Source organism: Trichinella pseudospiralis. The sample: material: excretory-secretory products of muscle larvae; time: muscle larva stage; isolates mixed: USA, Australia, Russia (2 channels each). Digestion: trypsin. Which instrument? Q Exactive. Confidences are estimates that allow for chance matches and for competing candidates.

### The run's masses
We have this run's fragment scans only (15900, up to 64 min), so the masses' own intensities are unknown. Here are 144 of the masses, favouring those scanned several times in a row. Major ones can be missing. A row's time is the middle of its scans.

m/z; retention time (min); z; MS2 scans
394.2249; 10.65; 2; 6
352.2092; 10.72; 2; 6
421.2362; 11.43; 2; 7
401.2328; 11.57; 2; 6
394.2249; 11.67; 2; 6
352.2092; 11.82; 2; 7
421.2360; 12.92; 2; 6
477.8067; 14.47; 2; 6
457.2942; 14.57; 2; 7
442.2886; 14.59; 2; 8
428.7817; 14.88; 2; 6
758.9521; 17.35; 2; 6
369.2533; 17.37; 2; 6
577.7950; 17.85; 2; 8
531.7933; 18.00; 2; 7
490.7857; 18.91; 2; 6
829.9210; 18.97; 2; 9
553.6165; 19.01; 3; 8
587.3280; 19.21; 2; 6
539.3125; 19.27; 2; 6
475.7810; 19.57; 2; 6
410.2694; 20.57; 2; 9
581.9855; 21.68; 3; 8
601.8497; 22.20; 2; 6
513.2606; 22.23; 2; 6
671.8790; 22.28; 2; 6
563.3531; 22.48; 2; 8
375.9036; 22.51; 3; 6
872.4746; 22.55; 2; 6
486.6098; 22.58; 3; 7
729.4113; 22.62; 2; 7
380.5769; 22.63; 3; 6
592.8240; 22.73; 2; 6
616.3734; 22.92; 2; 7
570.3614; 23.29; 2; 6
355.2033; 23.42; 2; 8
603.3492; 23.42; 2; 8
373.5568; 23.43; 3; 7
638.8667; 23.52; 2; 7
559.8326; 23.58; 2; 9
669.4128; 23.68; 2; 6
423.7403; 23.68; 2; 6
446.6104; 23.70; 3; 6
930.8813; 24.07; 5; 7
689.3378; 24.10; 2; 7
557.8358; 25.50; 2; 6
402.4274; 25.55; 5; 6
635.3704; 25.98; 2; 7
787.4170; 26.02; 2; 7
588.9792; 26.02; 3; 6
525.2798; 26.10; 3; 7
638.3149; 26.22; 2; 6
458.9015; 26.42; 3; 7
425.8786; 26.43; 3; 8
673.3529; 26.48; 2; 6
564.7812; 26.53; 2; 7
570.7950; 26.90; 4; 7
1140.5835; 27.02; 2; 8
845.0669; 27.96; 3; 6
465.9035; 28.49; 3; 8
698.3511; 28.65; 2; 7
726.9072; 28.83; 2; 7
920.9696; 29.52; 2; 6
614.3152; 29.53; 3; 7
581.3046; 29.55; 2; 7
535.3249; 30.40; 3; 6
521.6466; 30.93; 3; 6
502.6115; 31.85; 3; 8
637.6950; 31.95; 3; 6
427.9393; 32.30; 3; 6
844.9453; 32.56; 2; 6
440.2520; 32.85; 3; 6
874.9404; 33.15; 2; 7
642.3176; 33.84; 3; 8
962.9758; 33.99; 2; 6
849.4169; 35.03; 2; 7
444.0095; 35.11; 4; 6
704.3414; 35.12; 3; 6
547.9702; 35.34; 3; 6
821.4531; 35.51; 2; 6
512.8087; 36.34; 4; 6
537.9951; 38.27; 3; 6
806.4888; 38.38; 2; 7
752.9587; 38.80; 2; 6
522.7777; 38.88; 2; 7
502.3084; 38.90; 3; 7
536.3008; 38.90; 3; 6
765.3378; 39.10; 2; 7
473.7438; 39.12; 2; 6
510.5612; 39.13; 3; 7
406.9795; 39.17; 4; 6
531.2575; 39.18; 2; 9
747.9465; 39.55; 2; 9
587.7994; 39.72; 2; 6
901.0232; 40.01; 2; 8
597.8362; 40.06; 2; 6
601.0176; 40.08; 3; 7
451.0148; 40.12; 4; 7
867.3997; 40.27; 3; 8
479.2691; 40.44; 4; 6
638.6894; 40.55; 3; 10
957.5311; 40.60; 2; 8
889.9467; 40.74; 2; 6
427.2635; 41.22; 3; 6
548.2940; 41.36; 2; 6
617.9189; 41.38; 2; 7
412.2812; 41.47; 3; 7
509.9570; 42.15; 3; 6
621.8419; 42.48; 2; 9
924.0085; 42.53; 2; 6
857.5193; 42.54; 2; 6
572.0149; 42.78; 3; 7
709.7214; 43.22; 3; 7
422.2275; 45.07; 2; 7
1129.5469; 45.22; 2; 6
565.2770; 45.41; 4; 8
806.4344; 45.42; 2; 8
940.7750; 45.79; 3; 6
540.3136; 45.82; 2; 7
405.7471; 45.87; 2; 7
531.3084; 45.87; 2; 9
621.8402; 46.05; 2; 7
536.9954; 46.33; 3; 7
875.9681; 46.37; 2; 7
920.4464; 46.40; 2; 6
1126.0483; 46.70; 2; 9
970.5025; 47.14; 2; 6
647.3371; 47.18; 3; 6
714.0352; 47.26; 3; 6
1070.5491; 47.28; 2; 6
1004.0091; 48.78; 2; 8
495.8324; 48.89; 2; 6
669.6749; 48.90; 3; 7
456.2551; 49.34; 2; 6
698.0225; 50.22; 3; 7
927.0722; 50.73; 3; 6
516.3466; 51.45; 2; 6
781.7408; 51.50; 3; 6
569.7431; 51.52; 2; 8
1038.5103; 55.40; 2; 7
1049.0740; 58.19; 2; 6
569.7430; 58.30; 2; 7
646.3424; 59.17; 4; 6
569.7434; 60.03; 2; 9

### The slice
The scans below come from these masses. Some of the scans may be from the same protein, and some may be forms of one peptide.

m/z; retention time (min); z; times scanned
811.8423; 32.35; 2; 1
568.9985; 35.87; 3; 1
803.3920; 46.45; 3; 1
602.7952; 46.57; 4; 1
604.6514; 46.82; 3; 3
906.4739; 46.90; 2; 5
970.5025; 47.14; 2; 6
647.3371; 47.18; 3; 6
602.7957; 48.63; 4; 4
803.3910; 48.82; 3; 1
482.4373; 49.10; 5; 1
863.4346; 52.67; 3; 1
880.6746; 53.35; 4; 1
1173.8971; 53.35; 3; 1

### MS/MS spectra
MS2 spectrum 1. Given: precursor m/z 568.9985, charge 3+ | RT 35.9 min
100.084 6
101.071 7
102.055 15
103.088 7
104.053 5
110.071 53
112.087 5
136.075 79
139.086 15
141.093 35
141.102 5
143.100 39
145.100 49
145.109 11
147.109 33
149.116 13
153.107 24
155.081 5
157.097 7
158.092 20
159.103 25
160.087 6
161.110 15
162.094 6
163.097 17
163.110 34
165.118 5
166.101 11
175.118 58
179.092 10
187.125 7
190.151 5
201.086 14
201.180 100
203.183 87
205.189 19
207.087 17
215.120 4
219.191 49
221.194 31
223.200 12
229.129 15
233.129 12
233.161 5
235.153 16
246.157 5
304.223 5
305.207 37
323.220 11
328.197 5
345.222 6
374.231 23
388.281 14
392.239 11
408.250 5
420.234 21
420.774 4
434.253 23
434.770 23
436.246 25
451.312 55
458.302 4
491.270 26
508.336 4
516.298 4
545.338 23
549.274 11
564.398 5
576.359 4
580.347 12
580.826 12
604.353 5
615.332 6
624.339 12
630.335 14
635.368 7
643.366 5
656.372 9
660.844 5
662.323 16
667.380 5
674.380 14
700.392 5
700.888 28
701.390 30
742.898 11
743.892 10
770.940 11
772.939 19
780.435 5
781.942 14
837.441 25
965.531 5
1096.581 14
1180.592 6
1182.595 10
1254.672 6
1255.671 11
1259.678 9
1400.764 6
Potential peptides:
1. (itraq8)-MK(itraq8)YESLVAR [99%]
Fragment annotation:
m/z 175.118: y1
m/z 246.157: y2
m/z 345.222: y3
m/z 458.302: y4
m/z 545.338: y5
m/z 674.380: y6
m/z 837.441: y7
m/z 635.368: y8²⁺
m/z 436.246: b1
m/z 434.770: b2²⁺
m/z 516.298: b3²⁺
m/z 580.826: b4²⁺
m/z 624.339: b5²⁺
m/z 158.092: y1-NH3
m/z 229.129: y2-NH3
m/z 328.197: y3-NH3
m/z 656.372: y6-H2O
m/z 615.332: b5-H2O²⁺
m/z 408.250: a1
m/z 102.055: Imm-E
m/z 104.053: Imm-M
m/z 112.087: Imm-R-NH3
m/z 136.075: Imm-Y

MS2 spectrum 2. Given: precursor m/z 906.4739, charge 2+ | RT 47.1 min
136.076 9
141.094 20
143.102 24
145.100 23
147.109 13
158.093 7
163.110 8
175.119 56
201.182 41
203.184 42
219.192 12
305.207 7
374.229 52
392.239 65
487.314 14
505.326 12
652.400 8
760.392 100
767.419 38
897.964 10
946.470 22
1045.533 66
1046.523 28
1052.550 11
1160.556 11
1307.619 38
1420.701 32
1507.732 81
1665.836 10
Potential peptides:
1. (itraq8)-SIFDVADQQTVER [99%]
Fragment annotation:
m/z 175.119: y1
m/z 760.392: y6
m/z 946.470: y8
m/z 1045.533: y9
m/z 1160.556: y10
m/z 1307.619: y11
m/z 1420.701: y12
m/z 392.239: b1
m/z 505.326: b2
m/z 652.400: b3
m/z 767.419: b4
m/z 1052.550: b7
m/z 158.093: y1-NH3
m/z 487.314: b2-H2O
m/z 897.964: prec-NH3²⁺

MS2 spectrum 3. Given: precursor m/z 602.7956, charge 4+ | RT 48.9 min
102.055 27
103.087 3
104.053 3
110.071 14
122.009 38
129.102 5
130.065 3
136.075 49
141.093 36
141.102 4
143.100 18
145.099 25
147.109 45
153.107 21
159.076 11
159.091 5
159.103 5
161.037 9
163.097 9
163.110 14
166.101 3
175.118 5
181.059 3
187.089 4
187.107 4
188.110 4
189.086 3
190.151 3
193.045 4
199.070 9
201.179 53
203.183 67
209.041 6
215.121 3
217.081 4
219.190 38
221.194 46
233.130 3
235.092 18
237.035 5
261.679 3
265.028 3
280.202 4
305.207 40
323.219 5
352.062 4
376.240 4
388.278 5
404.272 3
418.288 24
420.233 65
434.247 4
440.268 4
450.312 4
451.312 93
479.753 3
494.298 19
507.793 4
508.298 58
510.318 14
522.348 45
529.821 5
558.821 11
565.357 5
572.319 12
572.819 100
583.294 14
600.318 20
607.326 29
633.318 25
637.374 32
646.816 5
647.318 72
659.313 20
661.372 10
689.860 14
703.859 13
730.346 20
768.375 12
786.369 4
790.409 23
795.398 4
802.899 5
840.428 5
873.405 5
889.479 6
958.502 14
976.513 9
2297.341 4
Potential peptides:
1. (itraq8)-DYK(itraq8)EC(mmts)IESC(mmts)DAK(itraq8) [99%]
Fragment annotation:
m/z 451.312: y1
m/z 522.348: y2
m/z 261.679: y2²⁺
m/z 637.374: y3
m/z 786.369: y4
m/z 873.405: y5
m/z 420.233: b1
m/z 583.294: b2
m/z 508.298: b3²⁺
m/z 572.819: b4²⁺
m/z 647.318: b5²⁺
m/z 703.859: b6²⁺
m/z 768.375: b7²⁺
m/z 102.055: Imm-E
m/z 136.075: Imm-Y
m/z 305.207: intact tag

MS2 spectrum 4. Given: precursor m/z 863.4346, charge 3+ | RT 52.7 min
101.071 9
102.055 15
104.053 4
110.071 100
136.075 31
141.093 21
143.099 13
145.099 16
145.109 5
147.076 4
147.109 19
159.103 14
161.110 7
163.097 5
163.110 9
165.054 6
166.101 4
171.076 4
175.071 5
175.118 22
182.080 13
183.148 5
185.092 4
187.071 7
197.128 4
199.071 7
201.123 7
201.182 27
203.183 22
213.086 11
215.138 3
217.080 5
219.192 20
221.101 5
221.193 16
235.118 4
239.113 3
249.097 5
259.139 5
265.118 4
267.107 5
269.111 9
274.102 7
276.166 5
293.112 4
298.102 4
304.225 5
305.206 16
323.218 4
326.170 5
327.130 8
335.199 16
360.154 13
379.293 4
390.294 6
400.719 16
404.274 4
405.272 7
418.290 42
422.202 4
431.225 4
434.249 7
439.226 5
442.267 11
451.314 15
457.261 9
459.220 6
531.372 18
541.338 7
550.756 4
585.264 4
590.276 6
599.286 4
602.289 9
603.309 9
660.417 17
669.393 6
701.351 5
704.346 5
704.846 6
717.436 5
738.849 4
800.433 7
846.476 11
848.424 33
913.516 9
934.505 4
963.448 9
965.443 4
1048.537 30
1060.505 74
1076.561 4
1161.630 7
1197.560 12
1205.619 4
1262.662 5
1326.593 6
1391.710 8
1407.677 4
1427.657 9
Potential peptides:
1. (itraq8)-LLEGESDITEHPDFVYYTR [99%]
Fragment annotation:
m/z 175.118: y1
m/z 276.166: y2
m/z 439.226: y3
m/z 602.289: y4
m/z 701.351: y5
m/z 848.424: y6
m/z 963.448: y7
m/z 1060.505: y8
m/z 1197.560: y9
m/z 599.286: y9²⁺
m/z 1326.593: y10
m/z 1427.657: y11
m/z 418.290: b1
m/z 531.372: b2
m/z 660.417: b3
m/z 717.436: b4
m/z 846.476: b5
m/z 1048.537: b7
m/z 1161.630: b8
m/z 1262.662: b9
m/z 1391.710: b10
m/z 259.139: y2-NH3
m/z 422.202: y3-NH3
m/z 585.264: y4-NH3
m/z 590.276: y9-H2O²⁺
m/z 390.294: a1
m/z 185.092: internal PD-CO
m/z 187.071: internal EG
m/z 197.128: internal IT-H2O
m/z 199.071: internal ES-H2O
m/z 213.086: internal PD
m/z 215.138: internal IT
m/z 217.080: internal ES
m/z 235.118: internal HP
m/z 239.113: internal EH-CO
m/z 249.097: internal EH-H2O
m/z 265.118: internal YT
m/z 267.107: internal EH
m/z 274.102: internal GES
m/z 327.130: internal YY
m/z 360.154: internal PDF
m/z 459.220: internal PDFV
m/z 102.055: Imm-E
m/z 110.071: Imm-H
m/z 136.075: Imm-Y

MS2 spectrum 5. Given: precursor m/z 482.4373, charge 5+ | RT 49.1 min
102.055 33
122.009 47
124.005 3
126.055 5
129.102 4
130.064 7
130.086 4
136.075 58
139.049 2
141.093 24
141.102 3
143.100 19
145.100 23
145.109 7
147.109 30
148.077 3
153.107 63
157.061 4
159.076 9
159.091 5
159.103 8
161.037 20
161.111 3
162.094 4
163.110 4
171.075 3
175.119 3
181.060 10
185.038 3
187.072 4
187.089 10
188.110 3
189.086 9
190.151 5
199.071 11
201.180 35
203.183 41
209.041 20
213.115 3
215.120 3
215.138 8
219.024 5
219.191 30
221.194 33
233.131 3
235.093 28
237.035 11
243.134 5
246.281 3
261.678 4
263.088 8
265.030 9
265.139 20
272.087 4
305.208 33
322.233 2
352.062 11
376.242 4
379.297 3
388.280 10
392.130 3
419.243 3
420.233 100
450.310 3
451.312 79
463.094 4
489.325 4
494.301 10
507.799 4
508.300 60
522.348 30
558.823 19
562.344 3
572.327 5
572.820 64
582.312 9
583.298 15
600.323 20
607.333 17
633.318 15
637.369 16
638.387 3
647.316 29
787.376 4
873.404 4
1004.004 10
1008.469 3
The same neutral mass as scan 3, in a different charge state and at about the same time. The peaks in common include scan 3's b3²⁺, b4²⁺, b5²⁺, y1, y2, y2²⁺, y3 and y5.
Potential peptides:
1. (itraq8)-DYK(itraq8)EC(mmts)IESC(mmts)DAK(itraq8) [99%]
Fragment annotation:
m/z 451.312: y1
m/z 522.348: y2
m/z 261.678: y2²⁺
m/z 637.369: y3
m/z 873.404: y5
m/z 420.233: b1
m/z 583.298: b2
m/z 508.300: b3²⁺
m/z 572.820: b4²⁺
m/z 647.316: b5²⁺
m/z 102.055: Imm-E
m/z 136.075: Imm-Y
m/z 305.208: intact tag

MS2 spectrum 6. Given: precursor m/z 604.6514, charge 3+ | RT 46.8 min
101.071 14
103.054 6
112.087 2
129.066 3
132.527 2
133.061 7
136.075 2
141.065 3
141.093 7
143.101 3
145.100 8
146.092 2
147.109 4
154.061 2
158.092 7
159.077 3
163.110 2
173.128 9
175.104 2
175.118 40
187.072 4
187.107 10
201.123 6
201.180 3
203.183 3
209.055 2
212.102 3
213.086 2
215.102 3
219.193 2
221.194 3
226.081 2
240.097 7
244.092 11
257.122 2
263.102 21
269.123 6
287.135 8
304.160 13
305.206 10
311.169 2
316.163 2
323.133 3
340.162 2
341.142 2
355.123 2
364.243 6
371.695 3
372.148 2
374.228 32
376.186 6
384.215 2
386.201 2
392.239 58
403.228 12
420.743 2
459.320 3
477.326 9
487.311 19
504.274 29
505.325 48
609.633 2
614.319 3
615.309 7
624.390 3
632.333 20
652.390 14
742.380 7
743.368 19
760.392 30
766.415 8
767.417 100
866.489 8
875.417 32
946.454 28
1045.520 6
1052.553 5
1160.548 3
The same neutral mass as scan 2, in a different charge state and at about the same time. Shared peaks include that scan's b3, b4, b7, y1, y6, y8, y9 and y10.
Potential peptides:
1. (itraq8)-SIFDVADQQTVER [99%]
Fragment annotation:
m/z 175.118: y1
m/z 304.160: y2
m/z 403.228: y3
m/z 504.274: y4
m/z 632.333: y5
m/z 760.392: y6
m/z 875.417: y7
m/z 946.454: y8
m/z 1045.520: y9
m/z 1160.548: y10
m/z 392.239: b1
m/z 505.325: b2
m/z 652.390: b3
m/z 767.417: b4
m/z 866.489: b5
m/z 1052.553: b7
m/z 158.092: y1-NH3
m/z 287.135: y2-NH3
m/z 386.201: y3-NH3
m/z 614.319: y5-H2O
m/z 615.309: y5-NH3
m/z 742.380: y6-H2O
m/z 743.368: y6-NH3
m/z 371.695: y6-H2O²⁺
m/z 487.311: b2-H2O
m/z 477.326: a2
m/z 159.077: internal AD-CO
m/z 173.128: internal TV-CO
m/z 187.072: internal AD
m/z 187.107: internal DV-CO
m/z 201.123: internal TV
m/z 215.102: internal DV
m/z 244.092: internal DQ
m/z 257.122: internal QQ
m/z 263.102: internal FD
m/z 372.148: internal DQQ
m/z 376.186: internal IFD
m/z 101.071: Imm-Q
m/z 112.087: Imm-R-NH3

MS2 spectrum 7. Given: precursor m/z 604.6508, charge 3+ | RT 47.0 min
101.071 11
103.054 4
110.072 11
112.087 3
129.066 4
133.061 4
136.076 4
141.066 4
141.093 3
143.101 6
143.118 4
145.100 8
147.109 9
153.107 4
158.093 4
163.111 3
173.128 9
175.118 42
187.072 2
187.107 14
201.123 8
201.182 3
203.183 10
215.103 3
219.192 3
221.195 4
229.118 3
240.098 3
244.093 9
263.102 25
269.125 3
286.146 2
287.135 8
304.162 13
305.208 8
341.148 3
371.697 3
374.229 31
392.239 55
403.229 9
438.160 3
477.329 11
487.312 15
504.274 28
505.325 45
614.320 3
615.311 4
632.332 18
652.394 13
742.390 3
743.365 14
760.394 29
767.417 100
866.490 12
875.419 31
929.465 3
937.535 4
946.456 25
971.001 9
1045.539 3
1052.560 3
Same precursor as scan 6 and at about the same time. Shared peaks include that scan's y2, y3, y4, y5, y6, y7, y8 and y9.
Potential peptides:
1. (itraq8)-SIFDVADQQTVER [99%]
Fragment annotation:
m/z 175.118: y1
m/z 304.162: y2
m/z 403.229: y3
m/z 504.274: y4
m/z 632.332: y5
m/z 760.394: y6
m/z 875.419: y7
m/z 946.456: y8
m/z 1045.539: y9
m/z 392.239: b1
m/z 505.325: b2
m/z 652.394: b3
m/z 767.417: b4
m/z 866.490: b5
m/z 937.535: b6
m/z 1052.560: b7
m/z 158.093: y1-NH3
m/z 286.146: y2-H2O
m/z 287.135: y2-NH3
m/z 614.320: y5-H2O
m/z 615.311: y5-NH3
m/z 742.390: y6-H2O
m/z 743.365: y6-NH3
m/z 371.697: y6-H2O²⁺
m/z 487.312: b2-H2O
m/z 477.329: a2
m/z 173.128: internal TV-CO
m/z 187.072: internal AD
m/z 187.107: internal DV-CO
m/z 201.123: internal TV
m/z 215.103: internal DV
m/z 229.118: internal VE
m/z 244.093: internal DQ
m/z 263.102: internal FD
m/z 101.071: Imm-Q
m/z 112.087: Imm-R-NH3

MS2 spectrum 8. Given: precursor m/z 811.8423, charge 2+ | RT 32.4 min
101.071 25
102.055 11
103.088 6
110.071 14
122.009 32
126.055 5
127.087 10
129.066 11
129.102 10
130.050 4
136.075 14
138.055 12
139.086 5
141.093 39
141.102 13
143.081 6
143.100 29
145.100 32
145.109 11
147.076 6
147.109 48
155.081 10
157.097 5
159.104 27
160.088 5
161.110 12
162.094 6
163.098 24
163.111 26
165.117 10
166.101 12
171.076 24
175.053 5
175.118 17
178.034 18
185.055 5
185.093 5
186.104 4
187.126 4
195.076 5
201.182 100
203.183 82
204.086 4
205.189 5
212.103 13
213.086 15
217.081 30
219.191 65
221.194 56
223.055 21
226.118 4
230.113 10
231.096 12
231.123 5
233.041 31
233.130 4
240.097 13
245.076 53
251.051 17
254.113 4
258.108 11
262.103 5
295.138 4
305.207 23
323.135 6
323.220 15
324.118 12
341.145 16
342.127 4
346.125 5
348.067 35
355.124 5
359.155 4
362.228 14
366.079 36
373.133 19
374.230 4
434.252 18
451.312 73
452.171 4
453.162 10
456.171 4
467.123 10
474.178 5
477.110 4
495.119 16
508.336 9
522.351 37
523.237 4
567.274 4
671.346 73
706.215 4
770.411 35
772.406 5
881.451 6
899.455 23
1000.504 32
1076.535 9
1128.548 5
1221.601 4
Potential peptides:
1. C(mmts)TDEQTEVC(mmts)AK(itraq8) [99%]
Fragment annotation:
m/z 451.312: y1
m/z 522.351: y2
m/z 671.346: y3
m/z 770.411: y4
m/z 899.455: y5
m/z 1000.504: y6
m/z 1128.548: y7
m/z 251.051: b2
m/z 366.079: b3
m/z 495.119: b4
m/z 881.451: y5-H2O
m/z 233.041: b2-H2O
m/z 348.067: b3-H2O
m/z 477.110: b4-H2O
m/z 706.215: b6-H2O
m/z 122.009: a1
m/z 223.055: a2
m/z 467.123: a4
m/z 341.145: internal EQT-H2O
m/z 355.124: internal DEQ-H2O
m/z 359.155: internal EQT
m/z 373.133: internal DEQ
m/z 474.178: internal TDEQ
m/z 101.071: Imm-Q
m/z 102.055: Imm-E

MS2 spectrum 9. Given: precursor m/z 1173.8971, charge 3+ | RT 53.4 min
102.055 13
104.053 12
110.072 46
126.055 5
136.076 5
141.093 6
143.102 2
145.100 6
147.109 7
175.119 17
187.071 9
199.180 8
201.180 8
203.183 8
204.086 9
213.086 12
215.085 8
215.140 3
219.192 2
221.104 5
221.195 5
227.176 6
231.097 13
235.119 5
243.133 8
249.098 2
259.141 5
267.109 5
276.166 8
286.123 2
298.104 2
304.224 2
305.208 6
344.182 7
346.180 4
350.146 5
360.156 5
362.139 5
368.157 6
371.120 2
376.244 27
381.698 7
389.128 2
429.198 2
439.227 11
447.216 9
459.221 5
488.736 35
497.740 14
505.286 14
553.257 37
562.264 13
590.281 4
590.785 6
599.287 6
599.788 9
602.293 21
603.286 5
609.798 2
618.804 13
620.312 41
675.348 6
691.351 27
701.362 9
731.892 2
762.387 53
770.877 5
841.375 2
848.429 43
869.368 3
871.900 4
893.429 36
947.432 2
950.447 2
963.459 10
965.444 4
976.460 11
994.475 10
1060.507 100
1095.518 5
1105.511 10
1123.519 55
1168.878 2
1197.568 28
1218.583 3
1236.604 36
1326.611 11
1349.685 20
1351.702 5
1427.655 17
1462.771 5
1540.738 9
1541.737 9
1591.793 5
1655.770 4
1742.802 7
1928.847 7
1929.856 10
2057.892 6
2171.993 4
Against scan 4, this peptide measures about 931.39 Da heavier. Recurring here: scan 4's y5, y6, y7, y8, y9, y9²⁺, y10 and y11. Moved by the same mass: scan 4's b1 to 1349.685 (b10 here), b2 to 1462.771 (b11 here), b3 to 1591.793 (b12 here).
Potential peptides:
1. (itraq8)-AEDAAMTELLLEGESDITEHPDFVYYTR [99%]
Fragment annotation:
m/z 175.119: y1
m/z 276.166: y2
m/z 439.227: y3
m/z 602.293: y4
m/z 701.362: y5
m/z 848.429: y6
m/z 963.459: y7
m/z 1060.507: y8
m/z 1197.568: y9
m/z 599.287: y9²⁺
m/z 1326.611: y10
m/z 1427.655: y11
m/z 1540.738: y12
m/z 770.877: y12²⁺
m/z 1655.770: y13
m/z 1742.802: y14
m/z 871.900: y14²⁺
m/z 1928.847: y16
m/z 2057.892: y17
m/z 376.244: b1
m/z 505.286: b2
m/z 620.312: b3
m/z 691.351: b4
m/z 762.387: b5
m/z 893.429: b6
m/z 994.475: b7
m/z 1123.519: b8
m/z 1236.604: b9
m/z 1349.685: b10
m/z 1462.771: b11
m/z 1591.793: b12
m/z 259.141: y2-NH3
m/z 590.281: y9-H2O²⁺
m/z 590.785: y9-NH3²⁺
m/z 976.460: b7-H2O
m/z 1105.511: b8-H2O
m/z 1218.583: b9-H2O
m/z 187.071: internal DA
m/z 199.180: internal LL-CO
m/z 213.086: internal PD
m/z 215.140: internal IT
m/z 227.176: internal LL
m/z 231.097: internal TE
m/z 235.119: internal HP
m/z 243.133: internal EL
m/z 249.098: internal EH-H2O
m/z 267.109: internal EH
m/z 344.182: internal TEL
m/z 350.146: internal HPD
m/z 360.156: internal PDF
m/z 362.139: internal MTE
m/z 368.157: internal TEH
m/z 389.128: internal GESD
m/z 429.198: internal LEGE
m/z 459.221: internal PDFV
m/z 102.055: Imm-E
m/z 104.053: Imm-M
m/z 110.072: Imm-H
m/z 136.076: Imm-Y
m/z 1541.737: y12 iso1
m/z 1929.856: y16 iso1

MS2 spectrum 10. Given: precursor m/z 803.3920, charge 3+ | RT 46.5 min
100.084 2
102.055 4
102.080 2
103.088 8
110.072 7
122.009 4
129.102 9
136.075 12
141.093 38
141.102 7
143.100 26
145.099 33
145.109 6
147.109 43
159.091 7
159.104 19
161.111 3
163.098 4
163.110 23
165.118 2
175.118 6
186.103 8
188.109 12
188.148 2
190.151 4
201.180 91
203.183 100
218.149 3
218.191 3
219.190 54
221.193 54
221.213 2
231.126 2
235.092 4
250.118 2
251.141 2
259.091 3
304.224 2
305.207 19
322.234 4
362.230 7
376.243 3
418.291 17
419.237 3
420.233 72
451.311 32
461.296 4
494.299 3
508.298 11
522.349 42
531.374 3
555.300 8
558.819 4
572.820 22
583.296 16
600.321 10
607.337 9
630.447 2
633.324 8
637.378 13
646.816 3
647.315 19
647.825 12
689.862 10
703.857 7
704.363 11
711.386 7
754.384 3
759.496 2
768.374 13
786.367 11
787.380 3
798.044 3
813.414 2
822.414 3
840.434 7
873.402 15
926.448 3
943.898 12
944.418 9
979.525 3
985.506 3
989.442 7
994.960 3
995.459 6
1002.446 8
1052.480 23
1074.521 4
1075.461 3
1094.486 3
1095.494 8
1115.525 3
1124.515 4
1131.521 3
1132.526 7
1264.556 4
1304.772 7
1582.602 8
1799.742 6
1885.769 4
The same neutral mass as scan 3, at another charge, but 2 min earlier. The peaks in common include that scan's b5²⁺, b6²⁺, b7²⁺, y1, y2, y3, y4 and y5.
Potential peptides:
1. (itraq8)-DYK(itraq8)EC(mmts)IESC(mmts)DAK(itraq8) [99%]
Fragment annotation:
m/z 451.311: y1
m/z 522.349: y2
m/z 637.378: y3
m/z 786.367: y4
m/z 873.402: y5
m/z 1002.446: y6
m/z 1115.525: y7
m/z 994.960: y11²⁺
m/z 420.233: b1
m/z 583.296: b2
m/z 508.298: b3²⁺
m/z 572.820: b4²⁺
m/z 647.315: b5²⁺
m/z 703.857: b6²⁺
m/z 768.374: b7²⁺
m/z 943.898: b10²⁺
m/z 555.300: a2
m/z 102.055: Imm-E
m/z 136.075: Imm-Y
m/z 305.207: intact tag
m/z 704.363: b6²⁺ iso1
m/z 995.459: y11²⁺ iso1

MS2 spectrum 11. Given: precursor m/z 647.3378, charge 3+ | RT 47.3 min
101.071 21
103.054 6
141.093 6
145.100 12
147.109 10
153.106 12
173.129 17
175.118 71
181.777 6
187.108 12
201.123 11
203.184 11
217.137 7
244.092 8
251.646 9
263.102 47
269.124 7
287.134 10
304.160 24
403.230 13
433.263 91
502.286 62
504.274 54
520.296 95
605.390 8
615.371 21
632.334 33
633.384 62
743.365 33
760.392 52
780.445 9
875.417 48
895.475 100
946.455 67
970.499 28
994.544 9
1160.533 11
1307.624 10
Relative to scan 2, this peptide measures about 128.06 Da heavier. The peaks in common include scan 2's y1, y6, y8, y10 and y11. Moved by the same mass: that scan's b1 to 520.296 (b2 here), b2 to 633.384 (b3 here), b3 to 780.445 (b4 here), b4 to 895.475 (b5 here).
Potential peptides:
1. (itraq8)-QSIFDVADQQTVER [99%]
Fragment annotation:
m/z 175.118: y1
m/z 304.160: y2
m/z 403.230: y3
m/z 504.274: y4
m/z 632.334: y5
m/z 760.392: y6
m/z 875.417: y7
m/z 946.455: y8
m/z 1160.533: y10
m/z 1307.624: y11
m/z 433.263: b1
m/z 520.296: b2
m/z 633.384: b3
m/z 780.445: b4
m/z 895.475: b5
m/z 994.544: b6
m/z 287.134: y2-NH3
m/z 743.365: y6-NH3
m/z 502.286: b2-H2O
m/z 615.371: b3-H2O
m/z 605.390: a3
m/z 970.499: prec²⁺
m/z 173.129: internal SI-CO
m/z 201.123: internal SI
m/z 244.092: internal DQ
m/z 263.102: internal FD
m/z 101.071: Imm-Q

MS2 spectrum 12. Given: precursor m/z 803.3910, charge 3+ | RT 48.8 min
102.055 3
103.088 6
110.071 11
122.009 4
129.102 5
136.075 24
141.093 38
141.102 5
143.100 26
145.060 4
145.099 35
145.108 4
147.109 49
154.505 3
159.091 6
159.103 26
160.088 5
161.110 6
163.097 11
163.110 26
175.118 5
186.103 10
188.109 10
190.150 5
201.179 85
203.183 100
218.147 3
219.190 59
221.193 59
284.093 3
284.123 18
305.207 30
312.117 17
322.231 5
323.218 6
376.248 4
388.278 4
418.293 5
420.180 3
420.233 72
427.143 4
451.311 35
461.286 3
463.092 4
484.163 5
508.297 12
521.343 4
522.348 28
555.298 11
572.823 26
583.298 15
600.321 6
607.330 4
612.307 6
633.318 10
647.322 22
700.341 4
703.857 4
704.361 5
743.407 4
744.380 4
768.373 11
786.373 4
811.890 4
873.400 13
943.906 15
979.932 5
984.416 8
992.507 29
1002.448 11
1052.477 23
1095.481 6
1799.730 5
The same neutral mass as scan 5, in a different charge state and at about the same time. The peaks in common include that scan's b1, b2, b3²⁺, b4²⁺, b5²⁺, y1, y2 and y5.
Potential peptides:
1. (itraq8)-DYK(itraq8)EC(mmts)IESC(mmts)DAK(itraq8) [99%]
Fragment annotation:
m/z 451.311: y1
m/z 522.348: y2
m/z 786.373: y4
m/z 873.400: y5
m/z 1002.448: y6
m/z 420.233: b1
m/z 583.298: b2
m/z 508.297: b3²⁺
m/z 572.823: b4²⁺
m/z 647.322: b5²⁺
m/z 703.857: b6²⁺
m/z 768.373: b7²⁺
m/z 811.890: b8²⁺
m/z 943.906: b10²⁺
m/z 984.416: y6-H2O
m/z 555.298: a2
m/z 102.055: Imm-E
m/z 136.075: Imm-Y
m/z 305.207: intact tag
m/z 704.361: b6²⁺ iso1

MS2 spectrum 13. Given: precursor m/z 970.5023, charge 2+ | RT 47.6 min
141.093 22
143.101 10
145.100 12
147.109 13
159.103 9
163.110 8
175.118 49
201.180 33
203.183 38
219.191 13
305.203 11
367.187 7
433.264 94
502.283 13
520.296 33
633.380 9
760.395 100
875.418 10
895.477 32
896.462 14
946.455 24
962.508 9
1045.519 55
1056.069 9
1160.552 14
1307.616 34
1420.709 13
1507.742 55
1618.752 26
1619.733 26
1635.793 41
Same neutral mass as scan 11, in a different charge state and at about the same time. Shared peaks include that scan's b3, b5, y1, y6, y7, y8, y10 and y11.
Potential peptides:
1. (itraq8)-QSIFDVADQQTVER [99%]
Fragment annotation:
m/z 175.118: y1
m/z 760.395: y6
m/z 875.418: y7
m/z 946.455: y8
m/z 1045.519: y9
m/z 1160.552: y10
m/z 1307.616: y11
m/z 1420.709: y12
m/z 1507.742: y13
m/z 433.264: b1
m/z 520.296: b2
m/z 633.380: b3
m/z 895.477: b5
m/z 502.283: b2-H2O

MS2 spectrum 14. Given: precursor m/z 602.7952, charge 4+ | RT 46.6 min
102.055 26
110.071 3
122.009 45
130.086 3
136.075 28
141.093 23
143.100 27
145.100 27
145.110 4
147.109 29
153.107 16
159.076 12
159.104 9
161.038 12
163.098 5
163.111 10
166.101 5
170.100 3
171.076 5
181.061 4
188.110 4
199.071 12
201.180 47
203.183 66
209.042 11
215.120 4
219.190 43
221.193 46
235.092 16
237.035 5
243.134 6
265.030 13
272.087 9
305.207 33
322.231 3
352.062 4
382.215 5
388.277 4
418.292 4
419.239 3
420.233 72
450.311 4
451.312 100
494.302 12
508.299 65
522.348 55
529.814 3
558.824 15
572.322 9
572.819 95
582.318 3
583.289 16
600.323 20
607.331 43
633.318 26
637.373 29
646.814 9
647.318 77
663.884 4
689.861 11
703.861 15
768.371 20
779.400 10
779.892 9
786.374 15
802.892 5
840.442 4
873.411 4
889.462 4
Same neutral mass as scan 12, in a different charge state, but 2 min earlier. The peaks in common include scan 12's b4²⁺, b5²⁺, b6²⁺, b7²⁺, y1, y2, y4 and y5.
Potential peptides:
1. (itraq8)-DYK(itraq8)EC(mmts)IESC(mmts)DAK(itraq8) [99%]
Fragment annotation:
m/z 451.312: y1
m/z 522.348: y2
m/z 637.373: y3
m/z 786.374: y4
m/z 873.411: y5
m/z 420.233: b1
m/z 583.289: b2
m/z 508.299: b3²⁺
m/z 572.819: b4²⁺
m/z 647.318: b5²⁺
m/z 703.861: b6²⁺
m/z 768.371: b7²⁺
m/z 802.892: b8-H2O²⁺
m/z 237.035: internal SC(mmts)
m/z 265.030: internal C(mmts)D
m/z 352.062: internal SC(mmts)D
m/z 102.055: Imm-E
m/z 136.075: Imm-Y
m/z 305.207: intact tag

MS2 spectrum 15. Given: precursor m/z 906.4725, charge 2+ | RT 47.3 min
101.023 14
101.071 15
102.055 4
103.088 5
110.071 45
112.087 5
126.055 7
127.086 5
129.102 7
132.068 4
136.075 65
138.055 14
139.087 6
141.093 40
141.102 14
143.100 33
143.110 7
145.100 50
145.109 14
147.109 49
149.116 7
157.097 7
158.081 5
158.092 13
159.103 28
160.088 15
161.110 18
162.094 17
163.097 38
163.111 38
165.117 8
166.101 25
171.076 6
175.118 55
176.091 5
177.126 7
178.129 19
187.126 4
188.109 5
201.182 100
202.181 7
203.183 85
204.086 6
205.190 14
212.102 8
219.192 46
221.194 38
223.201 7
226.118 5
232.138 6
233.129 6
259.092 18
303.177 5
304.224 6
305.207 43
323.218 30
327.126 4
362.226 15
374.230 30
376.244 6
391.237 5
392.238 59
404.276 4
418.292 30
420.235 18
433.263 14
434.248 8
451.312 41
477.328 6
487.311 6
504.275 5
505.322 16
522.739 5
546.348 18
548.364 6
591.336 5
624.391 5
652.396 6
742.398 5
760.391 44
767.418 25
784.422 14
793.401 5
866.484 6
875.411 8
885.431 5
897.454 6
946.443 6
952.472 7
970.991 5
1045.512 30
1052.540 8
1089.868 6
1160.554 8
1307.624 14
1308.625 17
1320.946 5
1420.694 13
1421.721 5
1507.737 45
The same neutral mass as scan 7, in a different charge state and at about the same time. Shared peaks include scan 7's b4, b5, b7, y1, y4, y6, y7 and y8.
Potential peptides:
1. (itraq8)-SIFDVADQQTVER [99%]
Fragment annotation:
m/z 175.118: y1
m/z 504.275: y4
m/z 760.391: y6
m/z 875.411: y7
m/z 946.443: y8
m/z 1045.512: y9
m/z 1160.554: y10
m/z 1307.624: y11
m/z 1420.694: y12
m/z 392.238: b1
m/z 505.322: b2
m/z 652.396: b3
m/z 767.418: b4
m/z 866.484: b5
m/z 1052.540: b7
m/z 158.092: y1-NH3
m/z 742.398: y6-H2O
m/z 487.311: b2-H2O
m/z 477.328: a2
m/z 624.391: a3
m/z 897.454: prec-H2O²⁺
m/z 101.071: Imm-Q
m/z 102.055: Imm-E
m/z 112.087: Imm-R-NH3
m/z 1308.625: y11 iso1

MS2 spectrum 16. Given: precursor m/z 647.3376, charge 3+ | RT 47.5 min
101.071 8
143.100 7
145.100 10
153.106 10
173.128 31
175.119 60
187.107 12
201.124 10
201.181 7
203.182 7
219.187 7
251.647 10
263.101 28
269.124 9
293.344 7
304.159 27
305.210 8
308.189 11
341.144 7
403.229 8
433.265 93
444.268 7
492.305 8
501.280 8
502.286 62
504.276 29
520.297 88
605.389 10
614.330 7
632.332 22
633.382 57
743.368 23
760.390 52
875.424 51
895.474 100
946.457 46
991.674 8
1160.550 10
The same precursor as scan 11 and at about the same time. Shared peaks include that scan's y2, y3, y4, y5, y6, y7, y8 and y10.
Potential peptides:
1. (itraq8)-QSIFDVADQQTVER [99%]
Fragment annotation:
m/z 175.119: y1
m/z 304.159: y2
m/z 403.229: y3
m/z 504.276: y4
m/z 632.332: y5
m/z 760.390: y6
m/z 875.424: y7
m/z 946.457: y8
m/z 1160.550: y10
m/z 433.265: b1
m/z 520.297: b2
m/z 633.382: b3
m/z 895.474: b5
m/z 614.330: y5-H2O
m/z 743.368: y6-NH3
m/z 502.286: b2-H2O
m/z 492.305: a2
m/z 605.389: a3
m/z 173.128: internal SI-CO
m/z 201.124: internal SI
m/z 263.101: internal FD
m/z 101.071: Imm-Q
m/z 305.210: intact tag

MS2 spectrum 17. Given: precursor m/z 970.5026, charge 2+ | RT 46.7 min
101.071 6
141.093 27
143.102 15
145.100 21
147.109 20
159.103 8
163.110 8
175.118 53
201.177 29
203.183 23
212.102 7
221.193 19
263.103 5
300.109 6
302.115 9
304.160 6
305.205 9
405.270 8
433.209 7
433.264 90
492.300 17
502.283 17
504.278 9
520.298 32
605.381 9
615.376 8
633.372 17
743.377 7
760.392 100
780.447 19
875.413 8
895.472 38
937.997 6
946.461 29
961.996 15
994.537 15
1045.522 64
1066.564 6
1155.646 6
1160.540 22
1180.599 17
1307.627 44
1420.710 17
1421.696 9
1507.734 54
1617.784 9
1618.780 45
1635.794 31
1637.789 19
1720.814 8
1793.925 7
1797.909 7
Same neutral mass as scan 16, in a different charge state. The peaks in common include that scan's b5, y1, y2, y4, y6, y7, y8 and y10.
Potential peptides:
1. (itraq8)-QSIFDVADQQTVER [99%]
Fragment annotation:
m/z 175.118: y1
m/z 304.160: y2
m/z 504.278: y4
m/z 760.392: y6
m/z 875.413: y7
m/z 946.461: y8
m/z 1045.522: y9
m/z 1160.540: y10
m/z 1307.627: y11
m/z 1420.710: y12
m/z 1507.734: y13
m/z 433.264: b1
m/z 520.298: b2
m/z 633.372: b3
m/z 780.447: b4
m/z 895.472: b5
m/z 994.537: b6
m/z 1180.599: b8
m/z 743.377: y6-NH3
m/z 502.283: b2-H2O
m/z 615.376: b3-H2O
m/z 405.270: a1
m/z 492.300: a2
m/z 605.381: a3
m/z 961.996: prec-NH3²⁺
m/z 263.103: internal FD
m/z 101.071: Imm-Q

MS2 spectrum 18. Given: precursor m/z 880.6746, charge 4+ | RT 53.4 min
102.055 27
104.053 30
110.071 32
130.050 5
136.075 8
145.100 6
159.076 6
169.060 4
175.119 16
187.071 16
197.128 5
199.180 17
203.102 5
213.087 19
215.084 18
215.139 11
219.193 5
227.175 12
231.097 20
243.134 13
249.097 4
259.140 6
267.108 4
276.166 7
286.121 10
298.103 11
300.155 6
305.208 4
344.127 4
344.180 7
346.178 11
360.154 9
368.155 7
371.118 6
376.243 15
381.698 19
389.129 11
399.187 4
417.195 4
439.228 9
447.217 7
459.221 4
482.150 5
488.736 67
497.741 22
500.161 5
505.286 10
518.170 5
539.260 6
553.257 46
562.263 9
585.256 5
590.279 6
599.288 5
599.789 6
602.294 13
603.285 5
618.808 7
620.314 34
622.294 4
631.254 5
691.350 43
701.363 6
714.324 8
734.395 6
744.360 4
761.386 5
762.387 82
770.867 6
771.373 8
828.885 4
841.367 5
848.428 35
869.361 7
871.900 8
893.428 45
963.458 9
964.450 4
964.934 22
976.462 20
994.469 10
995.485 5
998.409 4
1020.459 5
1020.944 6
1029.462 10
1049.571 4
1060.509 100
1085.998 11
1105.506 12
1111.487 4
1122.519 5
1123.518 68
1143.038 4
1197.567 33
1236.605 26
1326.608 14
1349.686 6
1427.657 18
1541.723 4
The same neutral mass as scan 9, at another charge and at about the same time. Recurring here: scan 9's y7, y8, y9, y9²⁺, y10, y11, y12²⁺ and y14²⁺.
Potential peptides:
1. (itraq8)-AEDAAMTELLLEGESDITEHPDFVYYTR [99%]
Fragment annotation:
m/z 175.119: y1
m/z 276.166: y2
m/z 439.228: y3
m/z 602.294: y4
m/z 701.363: y5
m/z 848.428: y6
m/z 963.458: y7
m/z 1060.509: y8
m/z 1197.567: y9
m/z 599.288: y9²⁺
m/z 1326.608: y10
m/z 1427.657: y11
m/z 714.324: y11²⁺
m/z 770.867: y12²⁺
m/z 871.900: y14²⁺
m/z 964.934: y16²⁺
m/z 1029.462: y17²⁺
m/z 1085.998: y18²⁺
m/z 376.243: b1
m/z 505.286: b2
m/z 620.314: b3
m/z 691.350: b4
m/z 762.387: b5
m/z 893.428: b6
m/z 994.469: b7
m/z 1123.518: b8
m/z 1236.605: b9
m/z 1349.686: b10
m/z 259.140: y2-NH3
m/z 585.256: y4-NH3
m/z 590.279: y9-H2O²⁺
m/z 1020.459: y17-H2O²⁺
m/z 1020.944: y17-NH3²⁺
m/z 976.462: b7-H2O
m/z 1105.506: b8-H2O
m/z 734.395: a5
m/z 159.076: internal DA-CO
m/z 187.071: internal DA
m/z 197.128: internal IT-H2O
m/z 199.180: internal LL-CO
m/z 203.102: internal TE-CO
m/z 213.087: internal PD
m/z 215.139: internal IT
m/z 227.175: internal LL
m/z 231.097: internal TE
m/z 243.134: internal EL
m/z 249.097: internal EH-H2O
m/z 267.108: internal EH
m/z 300.155: internal LEG
m/z 344.180: internal TEL
m/z 360.154: internal PDF
m/z 368.155: internal TEH
m/z 389.129: internal GESD
m/z 417.195: internal SDIT
m/z 459.221: internal PDFV
m/z 102.055: Imm-E
m/z 104.053: Imm-M
m/z 110.071: Imm-H
m/z 136.075: Imm-Y
m/z 599.789: y9²⁺ iso1
m/z 771.373: y12²⁺ iso1

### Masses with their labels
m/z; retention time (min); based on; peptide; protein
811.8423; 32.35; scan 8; C(mmts)TDEQTEVC(mmts)AK(itraq8); Uncharacterized protein (A0A0V1ENT4)
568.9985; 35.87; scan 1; (itraq8)-MK(itraq8)YESLVAR; Uncharacterized protein (A0A0V1ENT4)
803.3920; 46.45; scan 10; (itraq8)-DYK(itraq8)EC(mmts)IESC(mmts)DAK(itraq8); Uncharacterized protein (A0A0V1ENT4)
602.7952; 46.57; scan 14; (itraq8)-DYK(itraq8)EC(mmts)IESC(mmts)DAK(itraq8); Uncharacterized protein (A0A0V1ENT4)
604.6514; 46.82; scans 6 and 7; (itraq8)-SIFDVADQQTVER; Uncharacterized protein (A0A0V1ENT4)
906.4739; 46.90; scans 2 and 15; (itraq8)-SIFDVADQQTVER; Uncharacterized protein (A0A0V1ENT4)
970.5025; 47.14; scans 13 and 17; (itraq8)-QSIFDVADQQTVER; Uncharacterized protein (A0A0V1ENT4)
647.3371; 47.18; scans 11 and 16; (itraq8)-QSIFDVADQQTVER; Uncharacterized protein (A0A0V1ENT4)
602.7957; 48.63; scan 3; (itraq8)-DYK(itraq8)EC(mmts)IESC(mmts)DAK(itraq8); Uncharacterized protein (A0A0V1ENT4)
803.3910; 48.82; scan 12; (itraq8)-DYK(itraq8)EC(mmts)IESC(mmts)DAK(itraq8); Uncharacterized protein (A0A0V1ENT4)
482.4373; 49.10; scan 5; (itraq8)-DYK(itraq8)EC(mmts)IESC(mmts)DAK(itraq8); Uncharacterized protein (A0A0V1ENT4)
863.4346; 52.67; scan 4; (itraq8)-LLEGESDITEHPDFVYYTR; Uncharacterized protein (A0A0V1ENT4)
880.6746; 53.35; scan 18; (itraq8)-AEDAAMTELLLEGESDITEHPDFVYYTR; Uncharacterized protein (A0A0V1ENT4)
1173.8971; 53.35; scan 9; (itraq8)-AEDAAMTELLLEGESDITEHPDFVYYTR; Uncharacterized protein (A0A0V1ENT4)

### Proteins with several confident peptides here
- Scans 1, 2, 3, 4, 5, 6, 7, 8, 9, 10, 11, 12, 13, 14, 15, 16, 17 and 18: 7 peptides of Uncharacterized protein (T4A_4400, A0A0V1ENT4). These scans cover residues 61-71, 76-103, 182-193, 313-326 and 337-345 of its 484 residues.